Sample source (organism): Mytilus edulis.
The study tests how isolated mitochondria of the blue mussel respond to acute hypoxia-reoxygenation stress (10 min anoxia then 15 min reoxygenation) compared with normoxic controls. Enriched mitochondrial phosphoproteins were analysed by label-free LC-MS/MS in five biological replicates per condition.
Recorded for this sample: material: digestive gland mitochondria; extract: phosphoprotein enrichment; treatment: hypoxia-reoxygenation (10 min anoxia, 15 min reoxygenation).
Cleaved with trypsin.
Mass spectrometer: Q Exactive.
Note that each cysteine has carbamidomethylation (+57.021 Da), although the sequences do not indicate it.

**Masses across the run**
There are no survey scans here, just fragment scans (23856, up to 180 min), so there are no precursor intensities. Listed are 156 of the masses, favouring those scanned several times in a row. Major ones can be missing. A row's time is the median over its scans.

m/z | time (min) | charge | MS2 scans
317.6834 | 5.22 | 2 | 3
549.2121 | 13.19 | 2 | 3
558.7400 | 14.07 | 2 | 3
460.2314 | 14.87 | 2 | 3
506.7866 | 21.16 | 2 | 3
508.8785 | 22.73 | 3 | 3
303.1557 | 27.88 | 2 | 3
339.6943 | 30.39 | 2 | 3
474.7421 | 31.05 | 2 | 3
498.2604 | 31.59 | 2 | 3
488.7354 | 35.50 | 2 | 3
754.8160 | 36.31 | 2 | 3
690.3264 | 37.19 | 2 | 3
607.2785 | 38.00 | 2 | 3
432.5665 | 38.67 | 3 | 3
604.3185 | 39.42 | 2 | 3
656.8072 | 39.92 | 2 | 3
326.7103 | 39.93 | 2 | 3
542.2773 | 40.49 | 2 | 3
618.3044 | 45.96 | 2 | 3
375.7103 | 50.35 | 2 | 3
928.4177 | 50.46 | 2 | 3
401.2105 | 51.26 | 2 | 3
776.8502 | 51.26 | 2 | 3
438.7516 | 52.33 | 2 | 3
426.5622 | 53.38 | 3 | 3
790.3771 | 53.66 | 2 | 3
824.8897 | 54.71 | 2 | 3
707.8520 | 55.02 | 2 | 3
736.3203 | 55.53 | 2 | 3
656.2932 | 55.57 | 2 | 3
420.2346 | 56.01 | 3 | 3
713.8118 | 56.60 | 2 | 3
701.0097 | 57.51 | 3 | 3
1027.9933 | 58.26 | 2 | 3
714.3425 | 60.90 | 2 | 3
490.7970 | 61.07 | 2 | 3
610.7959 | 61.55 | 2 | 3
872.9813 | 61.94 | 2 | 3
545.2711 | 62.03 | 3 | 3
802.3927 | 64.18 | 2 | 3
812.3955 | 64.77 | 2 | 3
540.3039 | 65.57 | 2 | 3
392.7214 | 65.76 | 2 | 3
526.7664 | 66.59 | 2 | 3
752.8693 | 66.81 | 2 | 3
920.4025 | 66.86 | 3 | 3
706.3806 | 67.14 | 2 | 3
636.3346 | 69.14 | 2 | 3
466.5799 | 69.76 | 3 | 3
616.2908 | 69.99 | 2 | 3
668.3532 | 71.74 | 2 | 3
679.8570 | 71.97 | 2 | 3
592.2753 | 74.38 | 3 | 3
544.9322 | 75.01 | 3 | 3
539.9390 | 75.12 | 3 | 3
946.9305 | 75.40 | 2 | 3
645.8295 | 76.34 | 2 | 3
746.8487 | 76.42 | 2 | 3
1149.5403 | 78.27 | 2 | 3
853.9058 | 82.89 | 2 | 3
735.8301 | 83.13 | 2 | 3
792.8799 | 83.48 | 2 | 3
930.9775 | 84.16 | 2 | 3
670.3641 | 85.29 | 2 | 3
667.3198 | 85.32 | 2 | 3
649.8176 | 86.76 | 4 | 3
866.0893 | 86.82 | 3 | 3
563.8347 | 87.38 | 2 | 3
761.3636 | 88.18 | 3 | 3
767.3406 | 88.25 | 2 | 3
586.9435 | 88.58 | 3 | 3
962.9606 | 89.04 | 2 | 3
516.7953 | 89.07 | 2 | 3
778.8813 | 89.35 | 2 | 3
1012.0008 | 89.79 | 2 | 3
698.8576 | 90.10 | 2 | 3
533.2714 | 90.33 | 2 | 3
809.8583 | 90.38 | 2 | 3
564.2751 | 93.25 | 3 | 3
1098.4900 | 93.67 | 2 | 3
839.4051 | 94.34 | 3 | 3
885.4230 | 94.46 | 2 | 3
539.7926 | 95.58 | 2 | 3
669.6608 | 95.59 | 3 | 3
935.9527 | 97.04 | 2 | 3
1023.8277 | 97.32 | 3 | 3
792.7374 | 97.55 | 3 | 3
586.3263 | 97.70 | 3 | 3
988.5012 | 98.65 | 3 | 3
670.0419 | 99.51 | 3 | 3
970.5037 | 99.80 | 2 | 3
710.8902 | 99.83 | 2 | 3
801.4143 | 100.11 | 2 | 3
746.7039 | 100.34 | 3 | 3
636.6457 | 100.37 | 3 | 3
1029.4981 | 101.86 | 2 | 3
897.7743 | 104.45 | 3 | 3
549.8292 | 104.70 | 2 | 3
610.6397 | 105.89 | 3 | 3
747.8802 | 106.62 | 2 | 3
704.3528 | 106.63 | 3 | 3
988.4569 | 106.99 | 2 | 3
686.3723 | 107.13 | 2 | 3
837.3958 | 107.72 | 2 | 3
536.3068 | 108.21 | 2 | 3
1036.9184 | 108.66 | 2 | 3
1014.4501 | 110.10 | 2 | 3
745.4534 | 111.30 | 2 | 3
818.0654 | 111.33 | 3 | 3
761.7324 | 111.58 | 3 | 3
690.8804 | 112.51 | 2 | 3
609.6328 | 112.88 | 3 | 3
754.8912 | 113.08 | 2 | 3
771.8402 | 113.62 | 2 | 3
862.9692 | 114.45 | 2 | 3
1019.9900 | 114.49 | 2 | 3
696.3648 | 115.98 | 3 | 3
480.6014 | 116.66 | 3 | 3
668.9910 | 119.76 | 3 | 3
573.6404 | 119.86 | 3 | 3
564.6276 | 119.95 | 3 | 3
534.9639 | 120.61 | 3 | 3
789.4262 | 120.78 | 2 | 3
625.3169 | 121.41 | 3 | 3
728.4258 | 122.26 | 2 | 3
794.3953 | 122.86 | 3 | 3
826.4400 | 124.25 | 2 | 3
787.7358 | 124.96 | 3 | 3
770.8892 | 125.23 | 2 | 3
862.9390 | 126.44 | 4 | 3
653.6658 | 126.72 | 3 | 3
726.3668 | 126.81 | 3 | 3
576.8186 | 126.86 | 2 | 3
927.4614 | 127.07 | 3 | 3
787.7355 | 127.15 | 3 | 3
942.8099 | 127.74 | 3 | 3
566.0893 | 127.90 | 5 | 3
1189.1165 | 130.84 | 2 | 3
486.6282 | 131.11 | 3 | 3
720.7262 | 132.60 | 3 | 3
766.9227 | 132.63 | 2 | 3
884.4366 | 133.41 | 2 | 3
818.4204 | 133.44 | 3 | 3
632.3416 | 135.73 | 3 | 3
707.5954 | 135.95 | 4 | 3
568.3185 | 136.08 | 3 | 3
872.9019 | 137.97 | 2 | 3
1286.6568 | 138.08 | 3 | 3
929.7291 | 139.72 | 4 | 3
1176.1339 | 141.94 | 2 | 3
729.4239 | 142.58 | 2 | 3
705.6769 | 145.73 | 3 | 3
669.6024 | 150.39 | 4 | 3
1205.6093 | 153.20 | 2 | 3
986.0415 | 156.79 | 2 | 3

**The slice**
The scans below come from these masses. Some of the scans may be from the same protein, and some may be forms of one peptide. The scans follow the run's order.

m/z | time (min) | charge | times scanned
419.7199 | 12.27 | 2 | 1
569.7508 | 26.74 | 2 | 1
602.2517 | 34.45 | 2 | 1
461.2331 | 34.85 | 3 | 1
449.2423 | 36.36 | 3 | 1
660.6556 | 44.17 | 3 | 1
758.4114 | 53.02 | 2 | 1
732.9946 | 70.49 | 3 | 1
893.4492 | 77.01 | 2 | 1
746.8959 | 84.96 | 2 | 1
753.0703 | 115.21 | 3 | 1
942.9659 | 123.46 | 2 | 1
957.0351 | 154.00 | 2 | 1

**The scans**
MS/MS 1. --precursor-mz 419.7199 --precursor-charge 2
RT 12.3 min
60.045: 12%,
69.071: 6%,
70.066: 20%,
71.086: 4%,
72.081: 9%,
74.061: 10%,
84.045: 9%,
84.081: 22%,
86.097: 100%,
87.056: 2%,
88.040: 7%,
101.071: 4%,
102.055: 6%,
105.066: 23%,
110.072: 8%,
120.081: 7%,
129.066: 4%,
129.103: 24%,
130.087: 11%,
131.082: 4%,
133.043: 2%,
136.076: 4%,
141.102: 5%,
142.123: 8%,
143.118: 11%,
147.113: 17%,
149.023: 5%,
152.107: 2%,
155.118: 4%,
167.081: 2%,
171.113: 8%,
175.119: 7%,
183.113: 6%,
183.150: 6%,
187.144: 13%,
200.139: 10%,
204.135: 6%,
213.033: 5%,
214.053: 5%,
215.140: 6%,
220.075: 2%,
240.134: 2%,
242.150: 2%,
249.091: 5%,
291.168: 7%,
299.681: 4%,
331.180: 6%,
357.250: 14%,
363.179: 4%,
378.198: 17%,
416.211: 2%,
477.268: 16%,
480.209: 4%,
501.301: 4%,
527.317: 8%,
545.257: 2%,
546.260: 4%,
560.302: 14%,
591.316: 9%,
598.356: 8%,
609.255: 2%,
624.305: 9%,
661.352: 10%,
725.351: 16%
Assigned peaks:
86.097  L/I immonium
129.103  y1-H2O
84.081  K-NH3 immonium
147.113  y1
378.198  y4
477.268  y5
725.351  y7
560.302  y6-CH4SO
187.144  a2
60.045  S immonium
130.087  y1-NH3
661.352  y7-CH4SO
74.061  T immonium
624.305  y6
72.081  V immonium
291.168  y3
215.140  b2
204.135  y2
331.180  y7-CH4SO++
363.179  y7++
Interpretation: ITM[Oxidation]VSSGK (99%)

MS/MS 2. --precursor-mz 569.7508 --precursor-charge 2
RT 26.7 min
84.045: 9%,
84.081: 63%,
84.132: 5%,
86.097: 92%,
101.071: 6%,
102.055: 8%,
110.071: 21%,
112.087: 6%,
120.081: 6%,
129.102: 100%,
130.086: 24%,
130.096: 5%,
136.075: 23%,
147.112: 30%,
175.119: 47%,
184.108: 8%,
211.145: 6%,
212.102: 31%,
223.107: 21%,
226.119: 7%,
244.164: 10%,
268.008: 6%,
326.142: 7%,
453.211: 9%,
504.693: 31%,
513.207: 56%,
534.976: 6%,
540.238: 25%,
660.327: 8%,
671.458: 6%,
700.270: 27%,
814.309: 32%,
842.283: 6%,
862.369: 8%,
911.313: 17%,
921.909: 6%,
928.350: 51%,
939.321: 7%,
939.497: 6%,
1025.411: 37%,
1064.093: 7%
Assigned peaks:
86.097  L/I immonium
513.207  y8++
928.350  y7
175.119  y1
1025.411  y8
814.309  y6
212.102  internal PN
504.693  y8-NH3++
700.270  y5
540.238  y4
136.075  Y immonium
453.211  y3
184.108  internal PN-CO
326.142  internal PNN
211.145  b2
112.087  R-NH3 immonium
Interpretation: IPNNCSYDR (99%)

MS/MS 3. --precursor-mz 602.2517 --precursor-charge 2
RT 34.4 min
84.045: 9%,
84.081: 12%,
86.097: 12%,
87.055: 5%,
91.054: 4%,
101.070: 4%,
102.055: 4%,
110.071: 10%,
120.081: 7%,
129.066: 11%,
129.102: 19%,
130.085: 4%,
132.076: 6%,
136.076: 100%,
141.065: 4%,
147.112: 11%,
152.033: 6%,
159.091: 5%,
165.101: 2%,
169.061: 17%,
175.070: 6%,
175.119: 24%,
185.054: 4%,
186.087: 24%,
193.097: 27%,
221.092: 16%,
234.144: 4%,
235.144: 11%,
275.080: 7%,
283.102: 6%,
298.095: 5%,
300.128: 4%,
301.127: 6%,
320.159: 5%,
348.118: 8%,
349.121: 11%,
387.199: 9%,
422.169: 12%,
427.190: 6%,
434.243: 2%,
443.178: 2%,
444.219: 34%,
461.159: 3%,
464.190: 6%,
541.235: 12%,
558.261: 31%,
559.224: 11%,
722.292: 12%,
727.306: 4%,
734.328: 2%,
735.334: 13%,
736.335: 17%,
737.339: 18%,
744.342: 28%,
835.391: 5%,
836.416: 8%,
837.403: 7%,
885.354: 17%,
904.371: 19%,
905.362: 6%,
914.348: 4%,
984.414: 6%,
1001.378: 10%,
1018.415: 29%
Assigned peaks:
444.219  y4
558.261  y5
1018.415  y8
744.342  y6
175.119  y1
186.087  b2
904.371  y7
169.061  b2-NH3
541.235  y5-NH3
84.045  Q-NH3 immonium
387.199  y3
427.190  y4-NH3
283.102  b3-NH3
87.055  N immonium
159.091  W immonium
300.128  b3
101.070  Q immonium
914.348  b8
461.159  internal NCW
Interpretation: GQNCWNGPDR (99%)

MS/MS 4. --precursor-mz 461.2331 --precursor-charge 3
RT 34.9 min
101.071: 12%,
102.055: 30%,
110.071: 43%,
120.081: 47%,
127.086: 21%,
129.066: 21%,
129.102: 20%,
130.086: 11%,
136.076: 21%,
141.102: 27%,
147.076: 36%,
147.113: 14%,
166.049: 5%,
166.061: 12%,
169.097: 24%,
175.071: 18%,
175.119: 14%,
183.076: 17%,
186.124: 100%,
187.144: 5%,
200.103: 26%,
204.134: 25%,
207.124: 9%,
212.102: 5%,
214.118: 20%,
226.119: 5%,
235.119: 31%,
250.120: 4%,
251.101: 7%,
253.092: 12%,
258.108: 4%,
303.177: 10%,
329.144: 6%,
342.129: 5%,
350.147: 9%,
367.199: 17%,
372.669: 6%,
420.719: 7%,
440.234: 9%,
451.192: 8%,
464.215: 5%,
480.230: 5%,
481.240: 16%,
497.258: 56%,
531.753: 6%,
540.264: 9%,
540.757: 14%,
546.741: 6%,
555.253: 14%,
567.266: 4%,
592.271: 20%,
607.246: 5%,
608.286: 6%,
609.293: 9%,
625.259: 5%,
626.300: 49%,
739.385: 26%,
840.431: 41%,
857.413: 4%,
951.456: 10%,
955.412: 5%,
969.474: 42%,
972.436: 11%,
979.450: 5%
Assigned peaks:
186.124  a2
497.258  y4
626.300  y5
110.071  H immonium
969.474  y8
840.431  y7
102.055  E immonium
200.103  internal AQ
739.385  y6
214.118  b2
540.757  y9-NH3++
175.119  y1
101.071  Q immonium
951.456  y8-H2O
303.177  y2
540.264  b10++
440.234  y3
420.719  y7++
329.144  internal AQE
608.286  y5-H2O
480.230  y4-NH3
258.108  internal QE
Interpretation: NVAQETLEGHQR (99%)
Looks chimeric with: SSPHDTFQNYGK/3 at m/z 460.88, with y1 147.113, b2 175.071, y2 204.134, y3 367.199, y4 481.240, b6 625.259, y7 857.413, y8 972.436

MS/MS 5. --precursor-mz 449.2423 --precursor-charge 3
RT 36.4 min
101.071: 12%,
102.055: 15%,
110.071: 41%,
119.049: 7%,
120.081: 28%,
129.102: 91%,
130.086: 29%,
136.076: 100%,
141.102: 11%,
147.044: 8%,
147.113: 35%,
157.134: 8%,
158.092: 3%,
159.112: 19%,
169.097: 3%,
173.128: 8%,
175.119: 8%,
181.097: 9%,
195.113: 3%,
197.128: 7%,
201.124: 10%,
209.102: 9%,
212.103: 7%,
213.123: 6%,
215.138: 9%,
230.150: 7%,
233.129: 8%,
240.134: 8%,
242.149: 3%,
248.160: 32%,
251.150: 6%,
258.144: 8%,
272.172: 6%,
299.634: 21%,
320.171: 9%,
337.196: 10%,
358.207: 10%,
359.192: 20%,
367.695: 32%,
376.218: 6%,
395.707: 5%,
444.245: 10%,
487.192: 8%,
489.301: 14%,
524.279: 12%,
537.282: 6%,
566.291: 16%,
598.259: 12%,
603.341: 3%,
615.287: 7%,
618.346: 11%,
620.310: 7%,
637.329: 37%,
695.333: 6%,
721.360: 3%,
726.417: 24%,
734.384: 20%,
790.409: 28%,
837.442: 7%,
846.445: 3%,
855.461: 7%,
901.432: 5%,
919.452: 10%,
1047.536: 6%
Assigned peaks:
136.076  Y immonium
129.102  y1-H2O
110.071  H immonium
147.113  y1
248.160  y2
130.086  y1-NH3
299.634  b5-NH3++
359.192  y3-NH3
102.055  E immonium
489.301  y4
101.071  Q immonium
598.259  b5-NH3
618.346  y5
337.196  b3
358.207  y3-H2O
320.171  b3-NH3
487.192  internal AHYD
230.150  y2-H2O
615.287  b5
376.218  y3
Interpretation: KAHYDLEIQTK (99%)

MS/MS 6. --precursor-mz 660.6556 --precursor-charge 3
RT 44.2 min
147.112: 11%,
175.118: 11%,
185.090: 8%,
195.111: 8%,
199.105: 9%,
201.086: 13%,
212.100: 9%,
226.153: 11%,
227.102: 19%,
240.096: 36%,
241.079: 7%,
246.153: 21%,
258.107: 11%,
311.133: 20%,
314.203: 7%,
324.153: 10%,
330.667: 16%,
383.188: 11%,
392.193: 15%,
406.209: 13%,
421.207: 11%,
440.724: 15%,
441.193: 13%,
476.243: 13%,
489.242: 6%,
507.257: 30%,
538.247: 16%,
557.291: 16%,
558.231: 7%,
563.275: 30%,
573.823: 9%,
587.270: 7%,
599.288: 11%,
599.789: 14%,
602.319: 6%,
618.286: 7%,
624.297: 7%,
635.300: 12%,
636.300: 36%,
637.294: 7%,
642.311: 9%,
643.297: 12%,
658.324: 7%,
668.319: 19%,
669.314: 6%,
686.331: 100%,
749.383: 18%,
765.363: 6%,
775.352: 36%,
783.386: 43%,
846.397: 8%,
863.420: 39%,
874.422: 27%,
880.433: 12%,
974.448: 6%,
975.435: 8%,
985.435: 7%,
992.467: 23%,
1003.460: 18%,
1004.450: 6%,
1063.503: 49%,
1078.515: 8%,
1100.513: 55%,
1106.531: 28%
Assigned peaks:
686.331  b6
1100.513  y10
783.386  b7
863.420  b8-NH3
775.352  y7
563.275  y5
1106.531  b10
874.422  y8
246.153  y2
227.102  internal EP
668.319  b6-H2O
1003.460  y9
557.291  b5
538.247  internal PPEVD
330.667  y6++
440.724  b8++
392.193  b7++
599.789  y11++ 13C
441.193  internal PEVD
201.086  internal EA
476.243  y4
635.300  internal PPPEVD
643.297  y6-NH3
880.433  b8
599.288  y11++
175.118  y1
421.207  internal EPPP
226.153  b2
383.188  b7-H2O++
324.153  internal EPP
642.311  y6-H2O
199.105  internal PT
185.090  internal PS
195.111  internal PP
489.242  b9++
765.363  b7-H2O
Interpretation: KPTTEEPPPEVDPSTEAR (99%)

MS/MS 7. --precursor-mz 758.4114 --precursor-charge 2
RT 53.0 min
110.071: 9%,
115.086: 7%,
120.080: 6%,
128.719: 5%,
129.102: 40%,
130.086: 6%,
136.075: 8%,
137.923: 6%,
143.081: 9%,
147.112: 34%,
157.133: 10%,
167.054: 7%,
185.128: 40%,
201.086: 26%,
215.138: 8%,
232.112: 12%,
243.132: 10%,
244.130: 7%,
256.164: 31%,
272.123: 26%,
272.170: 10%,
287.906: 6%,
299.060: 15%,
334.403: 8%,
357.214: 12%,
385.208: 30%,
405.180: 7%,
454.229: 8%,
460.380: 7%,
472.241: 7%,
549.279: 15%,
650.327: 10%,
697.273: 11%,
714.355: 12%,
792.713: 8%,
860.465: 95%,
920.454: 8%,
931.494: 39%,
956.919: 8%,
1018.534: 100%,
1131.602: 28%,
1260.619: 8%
Assigned peaks:
1018.534  y9
860.465  y7
129.102  y1-H2O
185.128  b2
931.494  y8
147.112  y1
256.164  b3
385.208  b4
1131.602  y10
272.123  internal AAE
201.086  internal AE
549.279  y4
357.214  a4
714.355  internal PLTNCK
650.327  y5
243.132  internal EI
157.133  a2
143.081  internal AA
215.138  internal LT
115.086  internal AA-CO
130.086  y1-NH3
Interpretation: IAAEISAPLTNCKK (99%)

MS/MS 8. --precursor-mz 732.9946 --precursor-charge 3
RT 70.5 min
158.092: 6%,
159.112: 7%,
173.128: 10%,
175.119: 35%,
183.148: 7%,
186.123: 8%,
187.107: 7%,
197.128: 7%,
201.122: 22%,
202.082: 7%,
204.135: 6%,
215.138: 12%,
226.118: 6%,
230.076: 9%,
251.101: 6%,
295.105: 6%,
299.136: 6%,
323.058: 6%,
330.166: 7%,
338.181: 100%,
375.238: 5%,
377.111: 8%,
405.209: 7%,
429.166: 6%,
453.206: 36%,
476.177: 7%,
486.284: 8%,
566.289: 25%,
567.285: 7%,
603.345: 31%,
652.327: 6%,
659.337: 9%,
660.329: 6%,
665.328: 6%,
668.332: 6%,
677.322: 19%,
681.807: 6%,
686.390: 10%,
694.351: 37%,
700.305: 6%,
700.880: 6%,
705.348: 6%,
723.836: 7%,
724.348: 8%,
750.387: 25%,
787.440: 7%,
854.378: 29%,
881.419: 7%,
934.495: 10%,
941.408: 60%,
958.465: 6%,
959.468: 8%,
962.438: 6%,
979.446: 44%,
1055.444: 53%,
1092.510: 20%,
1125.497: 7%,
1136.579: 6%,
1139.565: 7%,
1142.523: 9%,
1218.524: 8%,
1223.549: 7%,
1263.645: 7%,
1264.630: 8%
Assigned peaks:
338.181  y2
941.408  y7
1055.444  y8
979.446  b8
694.351  y5
453.206  y3
175.119  y1
603.345  b5
854.378  y6
566.289  y4
750.387  b6
677.322  y5-NH3
1142.523  b9
230.076  internal ND
377.111  internal M[Oxidation]ND
1218.524  y9
476.177  internal VM[Oxidation]ND
1125.497  b9-NH3
202.082  internal NS
158.092  y1-NH3
962.438  b8-NH3
375.238  b3
Interpretation: KFVEVM[Oxidation]NDYNSCQIDYR (99%)

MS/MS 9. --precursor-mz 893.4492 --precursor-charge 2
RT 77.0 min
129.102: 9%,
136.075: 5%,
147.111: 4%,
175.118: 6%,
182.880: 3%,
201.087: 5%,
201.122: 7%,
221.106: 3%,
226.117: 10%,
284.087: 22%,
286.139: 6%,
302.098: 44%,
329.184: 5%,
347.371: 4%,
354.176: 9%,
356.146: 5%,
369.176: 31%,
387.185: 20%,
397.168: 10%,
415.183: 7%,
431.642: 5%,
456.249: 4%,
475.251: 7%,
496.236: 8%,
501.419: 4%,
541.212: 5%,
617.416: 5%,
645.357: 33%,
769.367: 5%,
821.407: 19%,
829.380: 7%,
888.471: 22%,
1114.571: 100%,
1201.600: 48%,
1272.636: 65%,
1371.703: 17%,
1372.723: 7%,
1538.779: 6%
Assigned peaks:
1114.571  y11
1272.636  y13
1201.600  y12
302.098  b3
645.357  y6
888.471  y9
284.087  b3-H2O
387.185  a4
1371.703  y14
397.168  b4-H2O
129.102  y1-H2O
496.236  b5-H2O
201.122  y2-NH3
415.183  b4
475.251  y4
286.139  internal GDI
769.367  b8
329.184  y3-NH3
147.111  y1
Interpretation: EGDIVASPESGVGLEQAK (99%)

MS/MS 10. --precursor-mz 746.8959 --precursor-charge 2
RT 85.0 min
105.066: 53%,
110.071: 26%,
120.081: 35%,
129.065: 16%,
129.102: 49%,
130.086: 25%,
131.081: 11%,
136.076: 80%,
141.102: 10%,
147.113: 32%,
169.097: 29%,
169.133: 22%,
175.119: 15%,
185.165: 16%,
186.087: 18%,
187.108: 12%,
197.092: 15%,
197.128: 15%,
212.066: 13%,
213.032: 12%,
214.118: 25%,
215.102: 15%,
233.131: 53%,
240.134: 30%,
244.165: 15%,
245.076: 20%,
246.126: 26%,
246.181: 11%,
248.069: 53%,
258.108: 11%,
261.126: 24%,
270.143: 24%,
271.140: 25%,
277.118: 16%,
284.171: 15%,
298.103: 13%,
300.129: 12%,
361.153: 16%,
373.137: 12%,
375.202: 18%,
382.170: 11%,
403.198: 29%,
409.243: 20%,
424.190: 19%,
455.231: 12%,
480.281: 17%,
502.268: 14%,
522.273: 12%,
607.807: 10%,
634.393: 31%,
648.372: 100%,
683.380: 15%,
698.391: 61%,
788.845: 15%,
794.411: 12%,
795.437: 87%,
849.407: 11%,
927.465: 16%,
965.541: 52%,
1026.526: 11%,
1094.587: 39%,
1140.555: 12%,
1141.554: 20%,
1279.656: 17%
Assigned peaks:
648.372  y6
795.437  y7
136.076  Y immonium
965.541  y9
129.102  y1-H2O
1094.587  y10
120.081  F immonium
147.113  y1
240.134  internal PAA
403.198  internal PAAY
130.086  y1-NH3
271.140  b3
214.118  b2
409.243  y3
1279.656  y12
480.281  y4
197.092  b2-NH3
502.268  internal PAAYV
300.129  internal NGQ
246.181  y2
382.170  b4-NH3
Interpretation: VNGQEGIFPAAYVK (99%)

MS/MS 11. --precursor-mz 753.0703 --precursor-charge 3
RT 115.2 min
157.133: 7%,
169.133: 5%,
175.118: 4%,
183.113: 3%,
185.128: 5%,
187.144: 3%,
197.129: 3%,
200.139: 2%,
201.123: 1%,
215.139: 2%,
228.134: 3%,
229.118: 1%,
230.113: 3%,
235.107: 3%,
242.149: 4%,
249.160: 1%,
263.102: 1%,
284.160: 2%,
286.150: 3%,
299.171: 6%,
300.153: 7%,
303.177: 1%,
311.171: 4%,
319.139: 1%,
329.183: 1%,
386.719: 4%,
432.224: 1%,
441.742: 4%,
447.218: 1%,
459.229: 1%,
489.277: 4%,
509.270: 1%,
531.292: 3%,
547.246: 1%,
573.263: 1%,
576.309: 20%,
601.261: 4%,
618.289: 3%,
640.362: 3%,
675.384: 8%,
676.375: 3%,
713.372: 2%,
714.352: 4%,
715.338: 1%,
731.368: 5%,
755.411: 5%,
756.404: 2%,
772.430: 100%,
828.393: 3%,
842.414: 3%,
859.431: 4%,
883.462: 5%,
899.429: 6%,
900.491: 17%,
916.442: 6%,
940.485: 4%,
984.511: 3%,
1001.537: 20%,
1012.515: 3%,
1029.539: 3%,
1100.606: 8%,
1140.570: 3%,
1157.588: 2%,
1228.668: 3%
Assigned peaks:
772.430  y7
1001.537  y9
576.309  y5
900.491  y8
675.384  y6
1100.606  y10
157.133  a2
300.153  b3
899.429  b9-NH3
299.171  internal LQG
916.442  b9
883.462  y8-NH3
755.411  y7-NH3
169.133  internal PV-CO
731.368  b7
185.128  b2
175.118  y1
601.261  b6-NH3
441.742  y8-H2O++
386.719  y7++
242.149  internal LQ
714.352  b7-NH3
489.277  y4
859.431  b8
197.129  internal PV
984.511  y9-NH3
1228.668  y11
842.414  b8-NH3
235.107  internal DF-CO
286.150  y2-NH3
230.113  internal TQ
618.289  b6
1012.515  b10-NH3
183.113  internal VT-H2O
228.134  internal NL
1029.539  b10
1140.570  b11-NH3
713.372  b7-H2O
1157.588  b11
284.160  internal PVS
200.139  internal NL-CO
303.177  y2
229.118  internal LD
201.123  internal VT
263.102  internal DF
329.183  y6-H2O++
432.224  internal FGNL
319.139  internal FGN
447.218  b4
Interpretation: ALDFGNLQGLQVTQPVSSVQR (99%)

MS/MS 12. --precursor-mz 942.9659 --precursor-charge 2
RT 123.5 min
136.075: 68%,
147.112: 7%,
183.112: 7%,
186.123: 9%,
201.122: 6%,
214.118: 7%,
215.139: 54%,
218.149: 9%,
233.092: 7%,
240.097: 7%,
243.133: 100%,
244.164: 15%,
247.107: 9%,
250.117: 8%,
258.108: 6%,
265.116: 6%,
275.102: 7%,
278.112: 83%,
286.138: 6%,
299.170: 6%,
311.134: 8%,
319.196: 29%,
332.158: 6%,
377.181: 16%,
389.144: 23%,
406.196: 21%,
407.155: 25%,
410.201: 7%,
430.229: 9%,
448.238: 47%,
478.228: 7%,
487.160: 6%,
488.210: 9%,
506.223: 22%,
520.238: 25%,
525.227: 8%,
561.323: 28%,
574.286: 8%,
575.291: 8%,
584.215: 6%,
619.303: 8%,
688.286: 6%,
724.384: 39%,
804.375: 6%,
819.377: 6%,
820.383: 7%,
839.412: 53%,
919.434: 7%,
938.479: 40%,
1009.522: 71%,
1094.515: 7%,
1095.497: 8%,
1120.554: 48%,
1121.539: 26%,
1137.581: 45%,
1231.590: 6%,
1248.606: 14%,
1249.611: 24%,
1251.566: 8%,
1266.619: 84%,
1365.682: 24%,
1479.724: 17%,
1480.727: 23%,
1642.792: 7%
Assigned peaks:
243.133  b2
1266.619  y11
278.112  internal YN
1009.522  y9
136.075  Y immonium
215.139  a2
839.412  y7
1120.554  y10-NH3
448.238  y4
1137.581  y10
938.479  y8
724.384  y6
319.196  y3
561.323  y5
520.238  b4
407.155  internal EYN
1365.682  y12
389.144  internal EYN-H2O
1480.727  y13 13C
506.223  internal EYNV
406.196  b3
1479.724  y13
377.181  internal YNV
1248.606  y11-H2O
186.123  internal NV-CO
430.229  y4-H2O
218.149  y2
250.117  internal YN-CO
619.303  b5
1642.792  y14
147.112  y1
214.118  internal NV
240.097  internal EQ-H2O
286.138  internal AVD
201.122  y2-NH3
299.170  internal QAV
258.108  internal EQ
Interpretation: IEYNVEQAVDYIETAK (99%)

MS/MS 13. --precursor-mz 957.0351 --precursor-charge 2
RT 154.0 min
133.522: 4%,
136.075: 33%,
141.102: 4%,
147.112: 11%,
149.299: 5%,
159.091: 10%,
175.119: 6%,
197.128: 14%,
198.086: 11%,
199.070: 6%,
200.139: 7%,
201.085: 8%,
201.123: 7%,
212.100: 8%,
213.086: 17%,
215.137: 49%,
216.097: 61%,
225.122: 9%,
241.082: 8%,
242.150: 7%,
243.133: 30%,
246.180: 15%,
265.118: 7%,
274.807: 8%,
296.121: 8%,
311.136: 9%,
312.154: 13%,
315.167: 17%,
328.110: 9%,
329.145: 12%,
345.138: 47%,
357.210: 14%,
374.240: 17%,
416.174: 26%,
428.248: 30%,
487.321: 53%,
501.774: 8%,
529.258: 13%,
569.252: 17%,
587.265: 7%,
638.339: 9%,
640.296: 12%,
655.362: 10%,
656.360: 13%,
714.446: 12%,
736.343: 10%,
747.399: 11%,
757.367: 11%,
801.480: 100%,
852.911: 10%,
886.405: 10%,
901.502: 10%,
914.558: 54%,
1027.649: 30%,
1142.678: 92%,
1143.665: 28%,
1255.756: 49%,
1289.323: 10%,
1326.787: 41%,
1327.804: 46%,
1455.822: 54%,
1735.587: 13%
Assigned peaks:
801.480  y7
1142.678  y10
216.097  internal SQ
1455.822  y13
914.558  y8
487.321  y4
1255.756  y11
215.137  a2
345.138  internal SQE
1326.787  y12
243.133  b2
1027.649  y9
428.248  internal LISN
416.174  internal SQEA
315.167  internal ISN
569.252  b5-H2O
374.240  y3
246.180  y2
357.210  y3-NH3
312.154  b3-H2O
714.446  y6
640.296  b6-H2O
329.145  internal QEA
198.086  internal SQ-H2O
147.112  y1
886.405  b8
225.122  b2-H2O
201.085  internal EA
587.265  b5
201.123  internal IS
242.150  internal LQ
Interpretation: EISQEALDLISNLLQVK (99%)

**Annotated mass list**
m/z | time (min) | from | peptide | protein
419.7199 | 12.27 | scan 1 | ITM[Oxidation]VSSGK | FLOT (A0A8S3UFP1)
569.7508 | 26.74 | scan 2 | IPNNCSYDR | Serine/threonine-protein kinase (A0A8S3VJV4)
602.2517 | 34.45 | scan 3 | GQNCWNGPDR | Glucosidase 2 subunit beta (A0A8S3SXE6)
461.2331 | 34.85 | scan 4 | NVAQETLEGHQR | FLOT (A0A8S3UFP1)
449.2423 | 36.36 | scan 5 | KAHYDLEIQTK | FLOT (A0A8S3UFP1)
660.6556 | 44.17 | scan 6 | KPTTEEPPPEVDPSTEAR | Glucosidase 2 subunit beta (A0A8S3SXE6)
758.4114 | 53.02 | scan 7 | IAAEISAPLTNCKK | FLOT (A0A8S3UFP1)
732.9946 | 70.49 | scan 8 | KFVEVM[Oxidation]NDYNSCQIDYR | STX1A (A0A8S3PPB4)
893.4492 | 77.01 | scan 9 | EGDIVASPESGVGLEQAK | Serine/threonine-protein kinase (A0A8S3VJV4)
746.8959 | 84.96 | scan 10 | VNGQEGIFPAAYVK | GRB2 (A0A8S3UXG3)
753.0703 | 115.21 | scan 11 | ALDFGNLQGLQVTQPVSSVQR | Small ribosomal subunit protein eS17 (A0A8S3QLB0)
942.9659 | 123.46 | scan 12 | IEYNVEQAVDYIETAK | STX1A (A0A8S3PPB4)
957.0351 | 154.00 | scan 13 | EISQEALDLISNLLQVK | Serine/threonine-protein kinase (A0A8S3VJV4)

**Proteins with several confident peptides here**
- Scans 1, 4, 5 and 7: 4 peptides of FLOT (MEDL_56872, A0A8S3UFP1). These scans cover residues 93-104, 247-257 and 391-412 of its 453 residues.
- Scans 2, 9 and 13: 3 peptides of Serine/threonine-protein kinase (MEDL_68770, A0A8S3VJV4). These scans cover residues 150-158, 457-474 and 741-757 of its 842 residues.
- Scans 3 and 6: 2 peptides of Glucosidase 2 subunit beta (MEDL_37522, A0A8S3SXE6). These scans cover residues 265-282 and 475-484 of its 533 residues.
- Scans 8 and 12: 2 peptides of STX1A (MEDL_1266, A0A8S3PPB4). These scans cover residues 128-144 and 235-250 of its 291 residues.